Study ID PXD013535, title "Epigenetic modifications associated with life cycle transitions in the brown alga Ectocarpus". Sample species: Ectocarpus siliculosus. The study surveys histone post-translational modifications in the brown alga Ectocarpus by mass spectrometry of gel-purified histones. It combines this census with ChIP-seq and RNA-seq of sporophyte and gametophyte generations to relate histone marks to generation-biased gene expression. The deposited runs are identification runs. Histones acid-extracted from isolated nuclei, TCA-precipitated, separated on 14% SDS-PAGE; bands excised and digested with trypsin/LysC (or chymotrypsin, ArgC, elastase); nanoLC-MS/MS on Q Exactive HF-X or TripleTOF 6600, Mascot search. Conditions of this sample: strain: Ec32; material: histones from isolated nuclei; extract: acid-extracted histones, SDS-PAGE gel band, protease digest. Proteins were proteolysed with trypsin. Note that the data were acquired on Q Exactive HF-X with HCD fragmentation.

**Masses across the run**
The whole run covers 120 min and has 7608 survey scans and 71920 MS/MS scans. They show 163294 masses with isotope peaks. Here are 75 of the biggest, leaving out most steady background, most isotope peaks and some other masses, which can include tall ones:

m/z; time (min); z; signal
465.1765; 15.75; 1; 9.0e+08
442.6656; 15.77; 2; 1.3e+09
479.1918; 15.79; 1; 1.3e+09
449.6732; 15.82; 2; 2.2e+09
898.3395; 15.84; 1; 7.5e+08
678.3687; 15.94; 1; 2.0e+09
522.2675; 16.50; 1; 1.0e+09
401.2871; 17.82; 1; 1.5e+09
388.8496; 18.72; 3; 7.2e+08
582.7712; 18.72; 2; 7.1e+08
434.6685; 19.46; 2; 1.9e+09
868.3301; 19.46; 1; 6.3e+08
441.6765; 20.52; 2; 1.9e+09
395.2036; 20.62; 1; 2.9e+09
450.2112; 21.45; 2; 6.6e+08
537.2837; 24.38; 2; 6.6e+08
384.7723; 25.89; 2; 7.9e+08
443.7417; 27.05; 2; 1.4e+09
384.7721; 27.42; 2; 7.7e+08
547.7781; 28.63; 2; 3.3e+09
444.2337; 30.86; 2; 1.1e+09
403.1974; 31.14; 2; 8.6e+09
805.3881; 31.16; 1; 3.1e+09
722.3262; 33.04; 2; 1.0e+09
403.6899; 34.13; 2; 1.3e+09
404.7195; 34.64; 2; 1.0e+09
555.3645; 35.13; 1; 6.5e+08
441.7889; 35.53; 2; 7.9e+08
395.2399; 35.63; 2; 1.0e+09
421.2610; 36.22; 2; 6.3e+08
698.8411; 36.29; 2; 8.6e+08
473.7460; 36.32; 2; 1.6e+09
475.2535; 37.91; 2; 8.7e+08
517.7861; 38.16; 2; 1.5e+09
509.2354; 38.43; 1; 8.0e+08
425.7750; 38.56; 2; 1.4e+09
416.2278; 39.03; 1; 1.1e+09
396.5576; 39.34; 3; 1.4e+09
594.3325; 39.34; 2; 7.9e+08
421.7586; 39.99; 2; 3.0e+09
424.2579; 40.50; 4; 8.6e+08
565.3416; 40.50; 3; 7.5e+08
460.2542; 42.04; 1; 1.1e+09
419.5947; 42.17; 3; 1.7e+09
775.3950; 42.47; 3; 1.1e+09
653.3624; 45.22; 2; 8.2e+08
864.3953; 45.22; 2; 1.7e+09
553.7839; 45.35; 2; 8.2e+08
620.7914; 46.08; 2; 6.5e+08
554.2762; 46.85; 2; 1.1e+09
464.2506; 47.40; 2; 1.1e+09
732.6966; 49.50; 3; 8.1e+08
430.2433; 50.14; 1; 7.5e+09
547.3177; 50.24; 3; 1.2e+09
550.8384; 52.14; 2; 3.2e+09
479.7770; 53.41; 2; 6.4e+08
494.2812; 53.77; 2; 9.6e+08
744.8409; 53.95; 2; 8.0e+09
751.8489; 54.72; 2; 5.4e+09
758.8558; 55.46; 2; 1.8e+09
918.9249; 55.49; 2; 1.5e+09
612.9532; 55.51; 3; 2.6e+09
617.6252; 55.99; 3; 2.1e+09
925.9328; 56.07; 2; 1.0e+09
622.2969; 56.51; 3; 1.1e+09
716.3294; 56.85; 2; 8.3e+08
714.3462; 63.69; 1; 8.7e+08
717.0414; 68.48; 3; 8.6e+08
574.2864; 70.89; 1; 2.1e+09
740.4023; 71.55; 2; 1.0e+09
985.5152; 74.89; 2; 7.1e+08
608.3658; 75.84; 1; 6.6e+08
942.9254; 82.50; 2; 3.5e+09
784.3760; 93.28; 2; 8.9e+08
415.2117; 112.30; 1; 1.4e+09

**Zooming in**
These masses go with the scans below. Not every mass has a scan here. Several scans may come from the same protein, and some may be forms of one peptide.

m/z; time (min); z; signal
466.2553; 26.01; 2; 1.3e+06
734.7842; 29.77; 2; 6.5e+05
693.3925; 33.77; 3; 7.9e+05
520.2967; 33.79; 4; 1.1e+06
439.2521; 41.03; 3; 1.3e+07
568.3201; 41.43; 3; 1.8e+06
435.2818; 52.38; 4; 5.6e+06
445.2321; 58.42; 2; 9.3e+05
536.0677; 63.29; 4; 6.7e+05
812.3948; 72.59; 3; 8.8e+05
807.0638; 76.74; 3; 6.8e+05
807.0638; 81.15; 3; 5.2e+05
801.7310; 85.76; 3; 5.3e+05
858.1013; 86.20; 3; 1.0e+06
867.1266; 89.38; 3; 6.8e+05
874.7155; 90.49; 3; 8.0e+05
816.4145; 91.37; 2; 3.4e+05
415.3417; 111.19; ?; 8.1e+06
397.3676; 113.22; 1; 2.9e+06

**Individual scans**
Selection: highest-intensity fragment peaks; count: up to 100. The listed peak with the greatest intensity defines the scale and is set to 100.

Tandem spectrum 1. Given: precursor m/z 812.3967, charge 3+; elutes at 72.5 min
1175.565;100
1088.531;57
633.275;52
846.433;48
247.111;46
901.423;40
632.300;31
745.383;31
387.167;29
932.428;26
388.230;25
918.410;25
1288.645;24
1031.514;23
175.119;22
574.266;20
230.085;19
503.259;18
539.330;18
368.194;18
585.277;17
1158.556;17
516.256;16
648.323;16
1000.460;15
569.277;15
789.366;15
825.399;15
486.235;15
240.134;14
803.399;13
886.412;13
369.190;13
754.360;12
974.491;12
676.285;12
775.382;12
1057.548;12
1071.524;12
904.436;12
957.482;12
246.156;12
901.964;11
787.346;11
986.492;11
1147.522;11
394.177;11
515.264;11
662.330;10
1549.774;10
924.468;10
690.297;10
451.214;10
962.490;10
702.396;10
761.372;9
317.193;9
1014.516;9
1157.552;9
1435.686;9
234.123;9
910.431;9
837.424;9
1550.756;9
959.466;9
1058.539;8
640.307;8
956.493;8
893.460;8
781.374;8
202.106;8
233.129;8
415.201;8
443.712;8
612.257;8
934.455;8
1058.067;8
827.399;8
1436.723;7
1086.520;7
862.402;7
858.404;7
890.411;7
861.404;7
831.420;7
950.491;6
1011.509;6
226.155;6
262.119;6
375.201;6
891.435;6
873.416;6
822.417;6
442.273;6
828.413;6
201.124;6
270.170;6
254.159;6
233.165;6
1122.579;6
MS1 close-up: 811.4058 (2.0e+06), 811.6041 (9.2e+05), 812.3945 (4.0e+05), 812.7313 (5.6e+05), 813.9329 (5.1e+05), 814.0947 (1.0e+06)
Annotated peaks: 175.119: y(1) | 201.124: internal LS | 234.123: internal NF-CO | 240.134: internal PAA | 246.156: y(2) | 247.111: b(2) | 262.119: internal NF | 317.193: y(3) | 368.194: internal PGVN | 375.201: internal NFL | 387.167: internal M[Oxidation]PAA | 388.230: y(4) | 415.201: b(4) | 486.235: b(5) | 503.259: y(5) | 515.264: internal PGVNF | 516.256: y(10)^2 | 569.277: b(6)-CH4SO | 632.300: y(6) | 633.275: b(6) | 745.383: y(7) | 775.382: y(15)^2 | 787.346: b(8) | 822.417: b(9)-CH4SO | 828.413: y(8)-H2O | 846.433: y(8) | 886.412: b(9) | 901.964: y(18)^2 | 974.491: y(9) | 1000.460: b(10) | 1031.514: y(10) | 1086.520: y(22)-NH3^2 | 1088.531: y(11) | 1147.522: b(11) | 1157.552: y(12)-H2O | 1175.565: y(12) | 1288.645: y(13) | 1549.774: y(15)
Ranking:
* VM[Oxidation]PAAM[Oxidation]PGVNFLSGGQTLEDAAAR	99%

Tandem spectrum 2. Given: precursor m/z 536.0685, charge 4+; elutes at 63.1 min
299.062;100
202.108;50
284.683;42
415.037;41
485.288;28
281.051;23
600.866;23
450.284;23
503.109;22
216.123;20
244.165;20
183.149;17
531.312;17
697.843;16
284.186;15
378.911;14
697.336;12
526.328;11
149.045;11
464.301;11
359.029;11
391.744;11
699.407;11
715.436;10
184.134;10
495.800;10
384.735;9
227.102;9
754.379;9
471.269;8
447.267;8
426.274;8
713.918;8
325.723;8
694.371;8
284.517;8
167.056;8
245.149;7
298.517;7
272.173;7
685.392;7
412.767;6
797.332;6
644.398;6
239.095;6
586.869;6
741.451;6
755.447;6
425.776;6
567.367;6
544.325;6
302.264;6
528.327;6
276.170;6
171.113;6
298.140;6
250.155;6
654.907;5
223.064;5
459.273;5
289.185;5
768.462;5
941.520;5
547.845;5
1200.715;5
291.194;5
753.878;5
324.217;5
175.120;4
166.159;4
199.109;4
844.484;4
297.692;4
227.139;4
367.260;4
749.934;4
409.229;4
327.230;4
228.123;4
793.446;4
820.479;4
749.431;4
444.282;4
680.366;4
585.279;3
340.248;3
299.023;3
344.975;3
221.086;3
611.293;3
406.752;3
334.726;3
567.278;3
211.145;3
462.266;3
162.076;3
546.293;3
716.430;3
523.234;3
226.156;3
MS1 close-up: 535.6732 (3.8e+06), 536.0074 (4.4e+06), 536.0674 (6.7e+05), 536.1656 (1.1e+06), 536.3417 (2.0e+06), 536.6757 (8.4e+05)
Annotated peaks: 171.113: b(2) | 226.156: y(2)-H2O | 227.139: y(2)-NH3 | 244.165: y(2) | 298.517: b(8)^3 | 426.274: y(4)-H2O | 444.282: y(4) | 447.267: b(8)^2 | 462.266: y(9)-H2O^2 | 471.269: y(9)^2 | 495.800: b(9)^2 | 531.312: y(5) | 544.325: b(10)^2 | 600.866: b(11)^2 | 644.398: y(6) | 713.918: b(13)^2 | 715.436: y(7) | 749.431: b(14)^2 | 749.934: b(14)^2 iso1 | 844.484: y(8) | 941.520: y(9) | 1200.715: b(11)
Ranking:
* VAFKPRPPPPLPEALSSLPK	99%

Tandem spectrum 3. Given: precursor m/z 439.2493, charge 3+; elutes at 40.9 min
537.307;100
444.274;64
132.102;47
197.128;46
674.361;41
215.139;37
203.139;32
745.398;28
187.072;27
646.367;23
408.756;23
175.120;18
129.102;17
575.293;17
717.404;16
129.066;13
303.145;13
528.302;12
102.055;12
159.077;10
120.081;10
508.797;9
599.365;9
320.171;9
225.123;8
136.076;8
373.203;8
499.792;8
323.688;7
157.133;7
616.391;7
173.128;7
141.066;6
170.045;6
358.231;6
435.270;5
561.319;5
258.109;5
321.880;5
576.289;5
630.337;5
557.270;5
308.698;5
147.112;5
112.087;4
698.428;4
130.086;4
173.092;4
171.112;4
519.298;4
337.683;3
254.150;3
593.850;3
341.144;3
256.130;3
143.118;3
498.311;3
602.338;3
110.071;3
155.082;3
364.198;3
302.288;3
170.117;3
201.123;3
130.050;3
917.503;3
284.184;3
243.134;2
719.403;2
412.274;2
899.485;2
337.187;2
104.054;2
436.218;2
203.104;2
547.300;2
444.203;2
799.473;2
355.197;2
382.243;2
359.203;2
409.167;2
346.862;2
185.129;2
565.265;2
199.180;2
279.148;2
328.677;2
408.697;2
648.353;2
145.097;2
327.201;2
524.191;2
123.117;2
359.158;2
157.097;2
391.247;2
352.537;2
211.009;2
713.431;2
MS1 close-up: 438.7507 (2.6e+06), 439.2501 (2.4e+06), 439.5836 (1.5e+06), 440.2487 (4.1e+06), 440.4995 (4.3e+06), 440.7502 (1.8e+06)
Annotated peaks: 102.055: a(1) | 112.087: imm R-NH3 | 175.120: y(1) | 215.139: a(2) | 225.123: b(2)-H2O | 243.134: b(2) | 258.109: internal GEA | 308.698: y(5)^2 | 358.231: y(6)^2 | 359.158: internal GEAT | 408.756: y(7)^2 | 435.270: y(8)-H2O^2 | 444.274: y(8)^2 | 498.311: y(4)-NH3 | 499.792: y(9)-H2O^2 | 508.797: y(9)^2 | 528.302: y(10)-H2O^2 | 537.307: y(10)^2 | 593.850: y(11)^2 | 599.365: y(5)-NH3 | 616.391: y(5) | 698.428: y(6)-NH3 | 799.473: y(7)-NH3
Ranking:
* EIGEATVTALRR	99%

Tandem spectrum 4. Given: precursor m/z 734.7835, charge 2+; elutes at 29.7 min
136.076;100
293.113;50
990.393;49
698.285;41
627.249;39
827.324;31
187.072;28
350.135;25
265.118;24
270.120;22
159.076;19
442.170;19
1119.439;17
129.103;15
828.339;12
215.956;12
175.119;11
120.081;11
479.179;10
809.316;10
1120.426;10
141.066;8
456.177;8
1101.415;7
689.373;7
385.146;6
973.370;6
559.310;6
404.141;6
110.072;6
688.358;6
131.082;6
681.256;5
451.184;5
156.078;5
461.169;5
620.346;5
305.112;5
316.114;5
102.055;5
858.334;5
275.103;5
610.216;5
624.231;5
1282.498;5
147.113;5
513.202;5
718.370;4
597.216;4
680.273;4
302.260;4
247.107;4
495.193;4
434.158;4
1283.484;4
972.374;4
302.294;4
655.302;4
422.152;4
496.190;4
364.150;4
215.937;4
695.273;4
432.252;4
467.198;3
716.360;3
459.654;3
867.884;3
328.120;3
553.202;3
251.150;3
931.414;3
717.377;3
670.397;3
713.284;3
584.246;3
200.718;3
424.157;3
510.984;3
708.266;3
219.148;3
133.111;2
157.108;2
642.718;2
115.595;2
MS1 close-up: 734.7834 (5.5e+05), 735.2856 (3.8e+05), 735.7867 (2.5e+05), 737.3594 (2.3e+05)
Annotated peaks: 102.055: imm E | 110.072: imm H | 136.076: imm Y | 159.076: a(2) | 187.072: b(2) | 265.118: internal EY-CO | 270.120: y(2) | 275.103: internal EY-H2O | 293.113: internal EY | 350.135: b(3) | 364.150: internal YEA | 385.146: y(3) | 424.157: y(4)-H2O | 442.170: y(4) | 451.184: a(4) | 456.177: internal YEY | 461.169: b(4)-H2O | 479.179: b(4) | 553.202: y(5)-NH3 | 610.216: y(6)-NH3 | 624.231: b(5)-H2O | 627.249: y(6) | 680.273: y(7)-H2O | 681.256: y(7)-NH3 | 698.285: y(7) | 809.316: y(8)-H2O | 827.324: y(8) | 972.374: y(9)-H2O | 973.370: y(9)-NH3 | 990.393: y(9) | 1101.415: y(10)-H2O | 1119.439: y(10) | 1282.498: y(11)
Ranking:
* GEYEYEAGQGDHN	99%

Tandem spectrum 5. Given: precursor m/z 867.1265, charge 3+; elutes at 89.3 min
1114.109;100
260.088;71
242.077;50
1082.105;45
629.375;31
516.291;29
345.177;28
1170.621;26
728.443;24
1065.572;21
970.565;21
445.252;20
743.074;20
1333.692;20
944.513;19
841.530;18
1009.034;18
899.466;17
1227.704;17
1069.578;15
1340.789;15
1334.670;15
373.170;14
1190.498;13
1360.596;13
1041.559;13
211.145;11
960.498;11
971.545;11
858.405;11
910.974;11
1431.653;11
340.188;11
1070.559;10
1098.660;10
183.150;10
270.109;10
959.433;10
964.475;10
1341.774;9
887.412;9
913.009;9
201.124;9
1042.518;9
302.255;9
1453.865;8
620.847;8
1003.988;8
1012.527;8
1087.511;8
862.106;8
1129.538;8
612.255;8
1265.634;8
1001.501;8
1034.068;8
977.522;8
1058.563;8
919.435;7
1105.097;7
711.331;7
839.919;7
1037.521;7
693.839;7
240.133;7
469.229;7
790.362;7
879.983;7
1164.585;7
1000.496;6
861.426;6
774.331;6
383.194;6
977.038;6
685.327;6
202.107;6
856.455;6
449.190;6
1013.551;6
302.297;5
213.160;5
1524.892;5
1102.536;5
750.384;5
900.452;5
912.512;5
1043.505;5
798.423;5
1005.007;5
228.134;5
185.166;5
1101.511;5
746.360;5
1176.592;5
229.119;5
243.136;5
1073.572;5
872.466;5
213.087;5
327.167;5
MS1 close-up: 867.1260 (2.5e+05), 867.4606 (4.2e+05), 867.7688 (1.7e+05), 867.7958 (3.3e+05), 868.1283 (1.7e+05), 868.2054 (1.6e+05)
Annotated peaks: 183.150: internal LP-CO | 185.166: internal LV-CO | 201.124: internal DL-CO | 211.145: internal LP | 213.160: internal LV | 229.119: internal DL | 242.077: b(3)-H2O | 243.136: internal LE | 260.088: b(3) | 340.188: internal PLE | 345.177: a(4) | 373.170: b(4) | 445.252: y(5) | 469.229: internal PLEE | 516.291: y(6) | 629.375: y(7) | 728.443: y(8) | 841.530: y(9) | 879.983: y(17)^2 | 912.512: y(18)-CH4SO^2 | 913.009: y(18)-CH4SO^2 iso1 | 944.513: y(18)^2 | 970.565: y(10) | 977.038: y(19)-CH4SO^2 | 1009.034: y(19)^2 | 1065.572: y(20)^2 | 1082.105: y(21)-CH4SO^2 | 1098.660: y(11) | 1105.097: y(21)-H2O^2 | 1114.109: y(21)^2 | 1227.704: y(12) | 1340.789: y(13) | 1453.865: y(14) | 1524.892: y(15)
Ranking:
* GSDLPLEEM[Oxidation]SALLEKELVIAGAAAR	99%

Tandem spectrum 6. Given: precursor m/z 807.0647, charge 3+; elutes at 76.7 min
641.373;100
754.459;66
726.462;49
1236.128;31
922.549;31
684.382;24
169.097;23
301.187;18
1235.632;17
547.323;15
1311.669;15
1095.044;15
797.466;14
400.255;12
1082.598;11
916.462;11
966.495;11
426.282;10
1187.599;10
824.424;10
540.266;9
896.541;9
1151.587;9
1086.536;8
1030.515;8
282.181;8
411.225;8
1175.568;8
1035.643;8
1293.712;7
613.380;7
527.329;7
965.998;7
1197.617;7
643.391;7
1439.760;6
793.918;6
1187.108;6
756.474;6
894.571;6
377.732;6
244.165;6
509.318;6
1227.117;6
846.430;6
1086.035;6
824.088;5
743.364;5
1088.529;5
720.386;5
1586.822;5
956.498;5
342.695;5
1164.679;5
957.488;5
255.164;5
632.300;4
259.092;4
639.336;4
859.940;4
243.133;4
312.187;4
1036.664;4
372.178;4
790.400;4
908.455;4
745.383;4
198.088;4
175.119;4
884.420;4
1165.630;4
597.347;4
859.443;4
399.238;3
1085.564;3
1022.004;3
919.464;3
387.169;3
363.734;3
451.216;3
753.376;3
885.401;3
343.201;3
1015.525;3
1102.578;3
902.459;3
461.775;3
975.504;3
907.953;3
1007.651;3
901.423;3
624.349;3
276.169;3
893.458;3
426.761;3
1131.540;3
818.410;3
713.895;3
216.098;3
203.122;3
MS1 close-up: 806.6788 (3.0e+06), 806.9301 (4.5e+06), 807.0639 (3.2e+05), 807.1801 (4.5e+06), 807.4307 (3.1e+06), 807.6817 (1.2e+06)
Relative to scan 1, the neutral mass is about 16.00 Da lighter. Shared peaks include that scan's y(1), y(6), y(7), y(8), y(11) and y(12). Moved by the same mass: scan 1's b(11) to 1131.540.
Annotated peaks: 175.119: y(1) | 203.122: a(2) | 632.300: y(6) | 745.383: y(7) | 846.430: y(8) | 1086.035: y(22)-H2O^2 | 1086.536: y(22)-NH3^2 | 1088.529: y(11) | 1095.044: y(22)^2 | 1131.540: b(11) | 1175.568: y(12)
Ranking:
* VMPAAM[Oxidation]PGVNFLSGGQTLEDAAAR	80%
* VM[Oxidation]PAAMPGVNFLSGGQTLEDAAAR	10%
These differ only in where the modification sits.
Likely also present: RIGVTNIPAIEEVNMFKNDGEVIHFVGPK, 4+, precursor 806.68. Ions: 244.165: y(2) | 301.187: y(3) | 400.255: y(4) | 426.282: b(4) | 527.329: b(5) | 547.323: y(5) | 641.373: b(6) | 684.382: y(6) | 754.459: b(7) | 797.466: y(7) | 896.541: y(8) | 922.549: b(9) | 1082.598: y(10) | 1164.679: b(11) | 1293.712: b(12) | 1311.669: y(12) | 1439.760: y(13) | 1586.822: y(14)

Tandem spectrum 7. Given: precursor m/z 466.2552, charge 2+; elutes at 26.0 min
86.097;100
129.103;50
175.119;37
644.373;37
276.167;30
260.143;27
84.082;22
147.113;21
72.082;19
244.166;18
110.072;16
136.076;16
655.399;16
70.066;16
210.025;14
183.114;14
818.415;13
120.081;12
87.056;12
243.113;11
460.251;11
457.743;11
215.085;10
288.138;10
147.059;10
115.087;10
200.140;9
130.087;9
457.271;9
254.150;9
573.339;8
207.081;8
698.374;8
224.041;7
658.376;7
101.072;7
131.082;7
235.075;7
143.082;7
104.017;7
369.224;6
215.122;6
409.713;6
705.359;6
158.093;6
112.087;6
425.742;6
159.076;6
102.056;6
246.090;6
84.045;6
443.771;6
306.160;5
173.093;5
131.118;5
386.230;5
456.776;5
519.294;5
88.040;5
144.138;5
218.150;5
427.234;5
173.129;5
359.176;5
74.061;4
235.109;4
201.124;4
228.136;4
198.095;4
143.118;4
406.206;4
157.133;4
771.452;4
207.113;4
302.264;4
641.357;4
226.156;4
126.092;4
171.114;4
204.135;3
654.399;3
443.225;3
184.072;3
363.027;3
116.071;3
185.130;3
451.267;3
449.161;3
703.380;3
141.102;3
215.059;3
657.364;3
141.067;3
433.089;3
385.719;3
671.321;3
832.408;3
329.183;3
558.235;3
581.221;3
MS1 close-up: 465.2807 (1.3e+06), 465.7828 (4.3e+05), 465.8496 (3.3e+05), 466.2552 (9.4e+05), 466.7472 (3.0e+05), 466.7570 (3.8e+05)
Annotated peaks: 84.045: imm Q-NH3 | 84.082: imm K-NH3 | 86.097: imm L/I | 87.056: imm N | 101.072: imm Q | 129.103: y(1)-H2O | 130.087: y(1)-NH3 | 147.113: y(1) | 200.140: y(2)-H2O | 201.124: y(2)-NH3 | 218.150: y(2) | 260.143: a(2) | 288.138: b(2) | 329.183: y(3)-NH3 | 359.176: b(3) | 409.713: y(7)^2 | 443.225: y(4)-NH3 | 457.743: parent-NH3^2 | 460.251: y(4) | 573.339: y(5) | 644.373: y(6) | 818.415: y(7)
Ranking:
* LC[Propionamide]AINQAK	90%

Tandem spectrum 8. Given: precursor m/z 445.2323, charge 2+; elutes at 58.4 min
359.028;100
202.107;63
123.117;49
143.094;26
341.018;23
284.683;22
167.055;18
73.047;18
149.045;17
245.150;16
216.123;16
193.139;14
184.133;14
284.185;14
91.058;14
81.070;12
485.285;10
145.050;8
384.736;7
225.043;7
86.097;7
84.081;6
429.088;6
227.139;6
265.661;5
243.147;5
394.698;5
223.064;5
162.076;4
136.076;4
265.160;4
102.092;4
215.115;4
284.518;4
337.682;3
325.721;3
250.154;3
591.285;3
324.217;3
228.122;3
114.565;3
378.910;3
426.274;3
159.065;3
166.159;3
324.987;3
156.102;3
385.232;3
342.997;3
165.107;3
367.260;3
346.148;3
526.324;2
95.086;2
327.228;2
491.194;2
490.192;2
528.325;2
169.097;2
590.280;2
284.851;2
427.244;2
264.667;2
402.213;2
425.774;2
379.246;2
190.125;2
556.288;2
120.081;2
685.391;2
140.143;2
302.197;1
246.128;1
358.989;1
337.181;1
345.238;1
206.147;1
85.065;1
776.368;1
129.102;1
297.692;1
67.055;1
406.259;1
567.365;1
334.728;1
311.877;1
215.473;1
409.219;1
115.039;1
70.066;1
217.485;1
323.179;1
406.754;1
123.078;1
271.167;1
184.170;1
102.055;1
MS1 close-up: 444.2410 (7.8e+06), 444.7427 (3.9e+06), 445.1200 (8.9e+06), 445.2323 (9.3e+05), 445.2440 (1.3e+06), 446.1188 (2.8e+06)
Annotated peaks: 86.097: imm L/I | 120.081: imm F | 136.076: imm Y | 409.219: y(3) | 556.288: y(4) | 776.368: y(6)
Ranking:
* LGYFFSR	90%

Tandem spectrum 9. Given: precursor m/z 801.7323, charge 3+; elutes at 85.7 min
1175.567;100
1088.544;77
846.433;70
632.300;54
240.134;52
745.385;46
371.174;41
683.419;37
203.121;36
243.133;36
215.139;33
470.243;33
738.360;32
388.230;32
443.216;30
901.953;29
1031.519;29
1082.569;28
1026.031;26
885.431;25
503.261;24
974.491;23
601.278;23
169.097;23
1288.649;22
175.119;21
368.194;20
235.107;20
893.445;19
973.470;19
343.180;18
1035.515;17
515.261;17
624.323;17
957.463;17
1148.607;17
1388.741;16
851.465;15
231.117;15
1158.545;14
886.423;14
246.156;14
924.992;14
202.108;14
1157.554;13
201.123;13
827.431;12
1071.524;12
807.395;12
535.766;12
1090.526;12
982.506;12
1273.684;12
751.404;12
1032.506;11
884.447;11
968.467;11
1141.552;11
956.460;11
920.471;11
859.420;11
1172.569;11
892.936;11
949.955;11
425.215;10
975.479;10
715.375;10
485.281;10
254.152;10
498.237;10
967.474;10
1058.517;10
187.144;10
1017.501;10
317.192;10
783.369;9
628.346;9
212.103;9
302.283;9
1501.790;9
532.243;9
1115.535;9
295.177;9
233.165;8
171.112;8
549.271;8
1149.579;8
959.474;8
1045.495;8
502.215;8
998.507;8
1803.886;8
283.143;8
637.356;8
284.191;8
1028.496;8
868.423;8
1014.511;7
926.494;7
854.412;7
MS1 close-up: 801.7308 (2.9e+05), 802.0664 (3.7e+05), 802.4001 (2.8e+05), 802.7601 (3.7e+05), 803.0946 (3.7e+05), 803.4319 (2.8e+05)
Relative to scan 1, the neutral mass is about 31.99 Da lighter. Shared peaks include scan 1's y(7), y(8), y(9), y(10), y(11), y(12), y(13) and y(18)^2. Shifted by that mass: that scan's b(6) to 601.278, b(10) to 968.467, b(11) to 1115.535.
Annotated peaks: 169.097: internal PA | 175.119: y(1) | 187.144: internal TL-CO | 201.123: internal LS | 203.121: a(2) | 215.139: internal TL | 231.117: b(2) | 240.134: internal PAA | 243.133: internal LE | 246.156: y(2) | 254.152: internal PGV | 317.192: y(3) | 368.194: internal PGVN | 371.174: internal MPAA | 388.230: y(4) | 470.243: b(5) | 503.261: y(5) | 515.261: internal PGVNF | 535.766: y(11)-H2O^2 | 601.278: b(6) | 628.346: internal PGVNFL | 632.300: y(6) | 745.385: y(7) | 846.433: y(8) | 893.445: y(18)-NH3^2 | 901.953: y(18)^2 | 957.463: y(9)-NH3 | 967.474: y(19)^2 | 968.467: b(10) | 974.491: y(9) | 1031.519: y(10) | 1088.544: y(11) | 1115.535: b(11) | 1157.554: y(12)-H2O | 1158.545: y(12)-NH3 | 1175.567: y(12) | 1288.649: y(13)
Ranking:
* VMPAAMPGVNFLSGGQTLEDAAAR	99%

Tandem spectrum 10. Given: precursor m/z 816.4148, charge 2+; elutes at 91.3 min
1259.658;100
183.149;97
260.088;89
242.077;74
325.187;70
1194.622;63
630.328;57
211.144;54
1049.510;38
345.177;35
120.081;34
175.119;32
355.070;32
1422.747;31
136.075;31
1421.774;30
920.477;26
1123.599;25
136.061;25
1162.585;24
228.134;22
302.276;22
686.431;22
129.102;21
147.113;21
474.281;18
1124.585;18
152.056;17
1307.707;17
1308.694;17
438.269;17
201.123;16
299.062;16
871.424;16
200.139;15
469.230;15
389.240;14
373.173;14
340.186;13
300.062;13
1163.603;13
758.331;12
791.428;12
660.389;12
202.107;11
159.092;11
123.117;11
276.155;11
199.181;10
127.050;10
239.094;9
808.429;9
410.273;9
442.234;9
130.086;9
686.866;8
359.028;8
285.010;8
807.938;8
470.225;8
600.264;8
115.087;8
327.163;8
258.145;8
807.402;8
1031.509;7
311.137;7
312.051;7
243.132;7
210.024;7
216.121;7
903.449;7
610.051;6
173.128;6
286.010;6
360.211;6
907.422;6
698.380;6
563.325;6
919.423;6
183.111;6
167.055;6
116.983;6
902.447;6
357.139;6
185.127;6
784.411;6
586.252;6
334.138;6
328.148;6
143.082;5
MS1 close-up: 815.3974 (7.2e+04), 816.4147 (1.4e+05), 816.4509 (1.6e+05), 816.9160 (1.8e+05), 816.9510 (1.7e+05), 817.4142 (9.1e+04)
Relative to scan 5, this peptide measures about 967.54 Da lighter. Recurring here: scan 5's b(3) and b(4). Moved by the same mass, divided by the ion's charge: scan 5's y(21)^2 to 630.328 (y(11)^2 here).
Annotated peaks: 127.050: b(2)-H2O | 129.102: y(1)-H2O | 130.086: y(1)-NH3 | 147.113: y(1) | 242.077: b(3)-H2O | 258.145: y(2)-H2O | 260.088: b(3) | 276.155: y(2) | 340.186: internal PLE | 345.177: a(4) | 373.173: b(4) | 389.240: y(3) | 469.230: internal PLEE | 470.225: b(5) | 600.264: internal PLEEM | 630.328: y(11)^2 | 660.389: y(6) | 686.866: y(12)^2 | 791.428: y(7) | 807.402: parent-H2O^2 | 903.449: y(8)-NH3 | 920.477: y(8) | 1031.509: y(9)-H2O | 1049.510: y(9) | 1162.585: y(10) | 1259.658: y(11)
Ranking:
* GSDLPLEEMSALLEK	99%

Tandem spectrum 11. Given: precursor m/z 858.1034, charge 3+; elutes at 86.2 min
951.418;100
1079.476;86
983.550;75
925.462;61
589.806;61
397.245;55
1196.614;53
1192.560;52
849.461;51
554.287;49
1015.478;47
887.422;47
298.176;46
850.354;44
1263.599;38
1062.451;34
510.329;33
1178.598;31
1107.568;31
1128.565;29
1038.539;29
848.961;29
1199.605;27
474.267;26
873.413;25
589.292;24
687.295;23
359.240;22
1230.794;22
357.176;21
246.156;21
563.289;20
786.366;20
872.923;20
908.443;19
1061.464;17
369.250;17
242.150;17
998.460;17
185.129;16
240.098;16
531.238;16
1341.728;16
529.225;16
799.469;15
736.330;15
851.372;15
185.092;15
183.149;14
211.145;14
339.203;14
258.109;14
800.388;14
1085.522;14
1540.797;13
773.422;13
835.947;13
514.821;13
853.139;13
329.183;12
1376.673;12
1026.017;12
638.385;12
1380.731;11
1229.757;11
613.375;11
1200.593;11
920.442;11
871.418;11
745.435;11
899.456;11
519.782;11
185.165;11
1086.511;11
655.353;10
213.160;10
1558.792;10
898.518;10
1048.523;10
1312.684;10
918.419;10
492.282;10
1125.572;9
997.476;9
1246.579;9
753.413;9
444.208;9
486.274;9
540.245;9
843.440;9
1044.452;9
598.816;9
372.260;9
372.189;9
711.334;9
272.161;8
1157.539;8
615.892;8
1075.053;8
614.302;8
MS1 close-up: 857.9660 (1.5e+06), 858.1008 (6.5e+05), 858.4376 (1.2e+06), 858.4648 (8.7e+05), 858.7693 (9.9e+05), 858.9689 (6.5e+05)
Annotated peaks: 183.149: internal PL-CO | 185.092: b(2) | 185.129: internal AL | 185.165: internal LV-CO | 211.145: internal PL | 213.160: internal LV | 242.150: internal IQ | 246.156: y(2) | 272.161: internal ISA | 298.176: b(3) | 357.176: internal IGAD | 359.240: y(3) | 369.250: a(4) | 397.245: b(4) | 474.267: y(4) | 510.329: b(5) | 531.238: y(9)-H2O^2 | 540.245: y(9)^2 | 589.292: y(5) | 638.385: b(7) | 736.330: y(6) | 753.413: b(8) | 872.923: y(16)-H2O^2 | 873.413: y(16)-NH3^2 | 887.422: y(8)-CH4SO | 925.462: b(10) | 951.418: y(8) | 1015.478: y(9)-CH4SO | 1038.539: b(11) | 1061.464: y(9)-H2O | 1062.451: y(9)-NH3 | 1079.476: y(9) | 1107.568: b(12)-H2O | 1125.572: b(12) | 1128.565: y(10)-CH4SO | 1178.598: b(13)-H2O | 1192.560: y(10) | 1196.614: b(13) | 1199.605: y(11)-CH4SO | 1246.579: y(11)-NH3 | 1263.599: y(11) | 1312.684: y(12)-CH4SO | 1376.673: y(12) | 1380.731: b(15)
Ranking:
* SPLVIGADGDISALAIQTNM[Oxidation]DDLAR	99%

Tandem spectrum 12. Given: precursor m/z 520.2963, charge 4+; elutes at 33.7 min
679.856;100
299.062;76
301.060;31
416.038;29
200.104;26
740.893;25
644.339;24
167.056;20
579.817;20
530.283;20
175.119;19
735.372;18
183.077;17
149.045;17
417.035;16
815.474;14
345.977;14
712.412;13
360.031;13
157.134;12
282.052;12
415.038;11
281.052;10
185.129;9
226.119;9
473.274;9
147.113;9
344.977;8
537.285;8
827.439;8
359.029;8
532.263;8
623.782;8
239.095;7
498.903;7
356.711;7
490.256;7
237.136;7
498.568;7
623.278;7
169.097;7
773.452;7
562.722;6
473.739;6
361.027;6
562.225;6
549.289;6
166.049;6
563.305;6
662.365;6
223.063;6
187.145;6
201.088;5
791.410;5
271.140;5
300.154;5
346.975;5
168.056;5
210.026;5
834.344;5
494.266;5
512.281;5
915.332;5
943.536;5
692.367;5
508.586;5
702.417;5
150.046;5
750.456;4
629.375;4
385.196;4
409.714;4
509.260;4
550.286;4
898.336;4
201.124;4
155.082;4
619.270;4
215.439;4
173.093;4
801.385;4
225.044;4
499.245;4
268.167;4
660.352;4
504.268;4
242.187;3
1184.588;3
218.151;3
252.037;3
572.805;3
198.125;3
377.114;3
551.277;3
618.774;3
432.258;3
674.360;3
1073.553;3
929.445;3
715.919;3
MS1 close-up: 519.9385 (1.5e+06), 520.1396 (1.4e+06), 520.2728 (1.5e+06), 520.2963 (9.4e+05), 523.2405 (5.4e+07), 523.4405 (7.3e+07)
Annotated peaks: 147.113: y(1) | 157.134: a(2) | 185.129: b(2) | 201.124: y(6)^3 | 473.274: y(5) | 494.266: y(17)^3 | 537.285: y(12)^2 | 572.805: y(13)^2 | 692.367: y(16)^2 | 702.417: y(7) | 740.893: y(17)^2 | 773.452: y(8) | 1073.553: y(12)
Ranking:
* LAATLKPPAAAGGGEATKPAGTK	90%

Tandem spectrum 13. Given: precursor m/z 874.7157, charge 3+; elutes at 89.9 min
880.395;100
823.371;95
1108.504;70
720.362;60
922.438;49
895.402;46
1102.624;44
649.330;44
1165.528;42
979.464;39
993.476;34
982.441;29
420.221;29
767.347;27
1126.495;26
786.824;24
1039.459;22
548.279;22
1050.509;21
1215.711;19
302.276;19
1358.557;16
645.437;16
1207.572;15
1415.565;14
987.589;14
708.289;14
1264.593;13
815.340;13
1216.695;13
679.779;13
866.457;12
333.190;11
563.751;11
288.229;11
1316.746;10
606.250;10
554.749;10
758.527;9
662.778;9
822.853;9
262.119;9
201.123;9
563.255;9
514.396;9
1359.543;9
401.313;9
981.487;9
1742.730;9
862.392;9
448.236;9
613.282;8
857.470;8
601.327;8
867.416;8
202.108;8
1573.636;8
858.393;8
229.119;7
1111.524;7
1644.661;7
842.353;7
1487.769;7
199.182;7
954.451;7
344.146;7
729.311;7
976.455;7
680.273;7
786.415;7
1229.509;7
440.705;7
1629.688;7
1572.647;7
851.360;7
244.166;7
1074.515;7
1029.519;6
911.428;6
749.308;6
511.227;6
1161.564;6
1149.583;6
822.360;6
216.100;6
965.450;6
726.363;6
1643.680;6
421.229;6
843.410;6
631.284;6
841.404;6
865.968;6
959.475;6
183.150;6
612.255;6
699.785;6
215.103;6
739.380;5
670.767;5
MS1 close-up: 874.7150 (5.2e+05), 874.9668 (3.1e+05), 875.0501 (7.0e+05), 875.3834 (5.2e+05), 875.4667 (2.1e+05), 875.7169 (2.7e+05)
Annotated peaks: no ion series assigned
Ranking: no confident match

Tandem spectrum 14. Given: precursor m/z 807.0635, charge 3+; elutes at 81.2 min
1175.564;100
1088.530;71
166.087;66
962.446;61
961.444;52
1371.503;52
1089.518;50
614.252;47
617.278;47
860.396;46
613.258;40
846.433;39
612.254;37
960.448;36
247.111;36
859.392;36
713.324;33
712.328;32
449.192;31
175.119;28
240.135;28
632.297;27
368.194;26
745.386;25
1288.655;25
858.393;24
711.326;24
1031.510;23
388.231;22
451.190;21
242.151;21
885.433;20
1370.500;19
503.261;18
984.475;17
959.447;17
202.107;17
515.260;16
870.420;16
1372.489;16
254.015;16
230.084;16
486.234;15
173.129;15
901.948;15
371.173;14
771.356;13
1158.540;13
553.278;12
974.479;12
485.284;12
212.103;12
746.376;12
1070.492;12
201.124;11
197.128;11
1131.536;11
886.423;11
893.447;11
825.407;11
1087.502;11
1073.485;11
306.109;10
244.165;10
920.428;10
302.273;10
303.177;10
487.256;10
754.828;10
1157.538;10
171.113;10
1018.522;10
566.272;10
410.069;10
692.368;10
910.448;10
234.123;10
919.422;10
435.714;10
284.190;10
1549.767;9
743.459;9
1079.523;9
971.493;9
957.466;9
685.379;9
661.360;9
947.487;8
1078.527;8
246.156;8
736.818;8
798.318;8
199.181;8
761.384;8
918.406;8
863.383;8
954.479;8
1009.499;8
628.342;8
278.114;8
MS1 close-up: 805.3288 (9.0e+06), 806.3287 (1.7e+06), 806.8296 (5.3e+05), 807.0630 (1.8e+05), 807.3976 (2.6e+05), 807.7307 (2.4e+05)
Compared with scan 1, this peptide measures about 16.00 Da lighter. Recurring here: scan 1's y(8), y(9), y(10), y(11), y(12), y(13), y(15) and y(18)^2. Moved by the same mass: scan 1's b(6) to 617.278, b(8) to 771.356, b(9) to 870.420, b(10) to 984.475, b(11) to 1131.536.
Annotated peaks: 175.119: y(1) | 240.135: internal PAA | 246.156: y(2) | 247.111: b(2) | 368.194: internal PGVN | 371.173: internal PAAM | 388.231: y(4) | 486.234: b(5) | 503.261: y(5) | 515.260: internal PGVNF | 553.278: b(6)-CH4SO | 617.278: b(6) | 628.342: internal PGVNFL | 632.297: y(6) | 745.386: y(7) | 771.356: b(8) | 846.433: y(8) | 870.420: b(9) | 893.447: y(18)-NH3^2 | 901.948: y(18)^2 | 957.466: y(9)-NH3 | 974.479: y(9) | 984.475: b(10) | 1031.510: y(10) | 1078.527: y(22)-NH3^2 | 1088.530: y(11) | 1131.536: b(11) | 1157.538: y(12)-H2O | 1158.540: y(12)-NH3 | 1175.564: y(12) | 1288.655: y(13) | 1549.767: y(15)
Ranking:
* VM[Oxidation]PAAMPGVNFLSGGQTLEDAAAR	99%

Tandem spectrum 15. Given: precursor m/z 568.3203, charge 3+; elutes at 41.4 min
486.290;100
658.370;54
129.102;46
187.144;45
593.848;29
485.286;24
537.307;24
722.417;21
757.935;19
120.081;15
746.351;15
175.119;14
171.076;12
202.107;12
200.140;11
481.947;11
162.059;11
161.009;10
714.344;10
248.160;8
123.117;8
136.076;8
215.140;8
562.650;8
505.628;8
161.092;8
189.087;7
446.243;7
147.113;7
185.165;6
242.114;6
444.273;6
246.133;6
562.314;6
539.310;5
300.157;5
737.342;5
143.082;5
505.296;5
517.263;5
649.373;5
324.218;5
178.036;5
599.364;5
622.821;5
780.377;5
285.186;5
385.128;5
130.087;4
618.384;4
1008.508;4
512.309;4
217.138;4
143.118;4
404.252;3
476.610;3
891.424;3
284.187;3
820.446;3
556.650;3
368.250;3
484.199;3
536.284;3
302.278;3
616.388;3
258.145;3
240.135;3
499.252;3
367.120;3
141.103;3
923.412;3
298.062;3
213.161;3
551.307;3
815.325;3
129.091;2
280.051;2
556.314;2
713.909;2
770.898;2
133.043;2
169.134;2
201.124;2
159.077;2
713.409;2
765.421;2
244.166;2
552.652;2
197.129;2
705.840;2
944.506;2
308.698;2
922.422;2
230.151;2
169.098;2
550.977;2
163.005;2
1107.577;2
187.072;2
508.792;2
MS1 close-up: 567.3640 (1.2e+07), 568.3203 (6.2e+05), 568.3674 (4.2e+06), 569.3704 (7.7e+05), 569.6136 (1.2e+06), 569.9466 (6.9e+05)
Against scan 3, the neutral mass is about 387.21 Da heavier. Recurring here: scan 3's y(1), y(5), y(5)^2, y(8)^2, y(9)^2, y(10)^2 and y(11)^2.
Annotated peaks: 161.092: a(2) | 171.076: b(2)-H2O | 175.119: y(1) | 189.087: b(2) | 242.114: b(3)-H2O | 300.157: internal EIG | 308.698: y(5)^2 | 444.273: y(8)^2 | 481.947: y(13)^3 | 499.252: b(5)-H2O | 505.628: y(14)^3 | 508.792: y(9)^2 | 517.263: b(5) | 537.307: y(10)^2 | 539.310: y(15)^3 | 562.314: parent-H2O^3 | 562.650: parent-H2O^3 iso1 | 593.848: y(11)^2 | 599.364: y(5)-NH3 | 616.388: y(5) | 658.370: y(12)^2 | 713.409: y(13)-H2O^2 | 713.909: y(13)-NH3^2 | 722.417: y(13)^2 | 757.935: y(14)^2
Ranking:
* STAKEIGEATVTALRR	99%
Likely also present: TIC[Carbamidomethyl]SHVENM[Oxidation]ITGVTK, 3+, precursor 569.28. Ions: 147.113: y(1) | 215.140: b(2) | 248.160: y(2) | 404.252: y(4) | 505.296: y(5) | 618.384: y(6) | 765.421: y(7) | 1008.508: y(9) | 1107.577: y(10)

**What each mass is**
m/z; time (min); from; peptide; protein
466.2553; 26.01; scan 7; LC[Propionamide]AINQAK; FBA1
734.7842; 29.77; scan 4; GEYEYEAGQGDHN; FBA1
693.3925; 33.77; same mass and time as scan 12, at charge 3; LAATLKPPAAAGGGEATKPAGTK; DEAD box helicase (D7FYP9)
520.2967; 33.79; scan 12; LAATLKPPAAAGGGEATKPAGTK; DEAD box helicase (D7FYP9)
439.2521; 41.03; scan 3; EIGEATVTALRR; FBA1
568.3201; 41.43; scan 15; STAKEIGEATVTALRR; FBA1
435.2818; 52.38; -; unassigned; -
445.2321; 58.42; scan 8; LGYFFSR; DEAD box helicase (D7FYP9)
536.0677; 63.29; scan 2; VAFKPRPPPPLPEALSSLPK; DEAD box helicase (D7FYP9)
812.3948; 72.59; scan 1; VM[Oxidation]PAAM[Oxidation]PGVNFLSGGQTLEDAAAR; FBA1
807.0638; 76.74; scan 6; VMPAAM[Oxidation]PGVNFLSGGQTLEDAAAR (site uncertain); FBA1
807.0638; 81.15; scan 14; VM[Oxidation]PAAMPGVNFLSGGQTLEDAAAR; FBA1
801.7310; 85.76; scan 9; VMPAAMPGVNFLSGGQTLEDAAAR; FBA1
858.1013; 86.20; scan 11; SPLVIGADGDISALAIQTNM[Oxidation]DDLAR; FBA1
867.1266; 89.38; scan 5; GSDLPLEEM[Oxidation]SALLEKELVIAGAAAR; FBA1
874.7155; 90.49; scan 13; unassigned; -
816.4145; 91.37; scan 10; GSDLPLEEMSALLEK; FBA1
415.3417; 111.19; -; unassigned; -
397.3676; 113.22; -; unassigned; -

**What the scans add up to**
- Scans 1, 3, 4, 5, 6, 7, 9, 10, 11, 14 and 15: 8 peptides of fructose-bisphosphate aldolase (FBA1, D7FPZ7). These scans cover residues 205-229, 300-347 and 376-413 of its 413 residues.
- Scans 2, 8 and 12: 3 peptides of DEAD box helicase (Esi_0349_0026, D7FYP9). These scans cover residues 41-60, 72-78 and 103-125 of its 848 residues.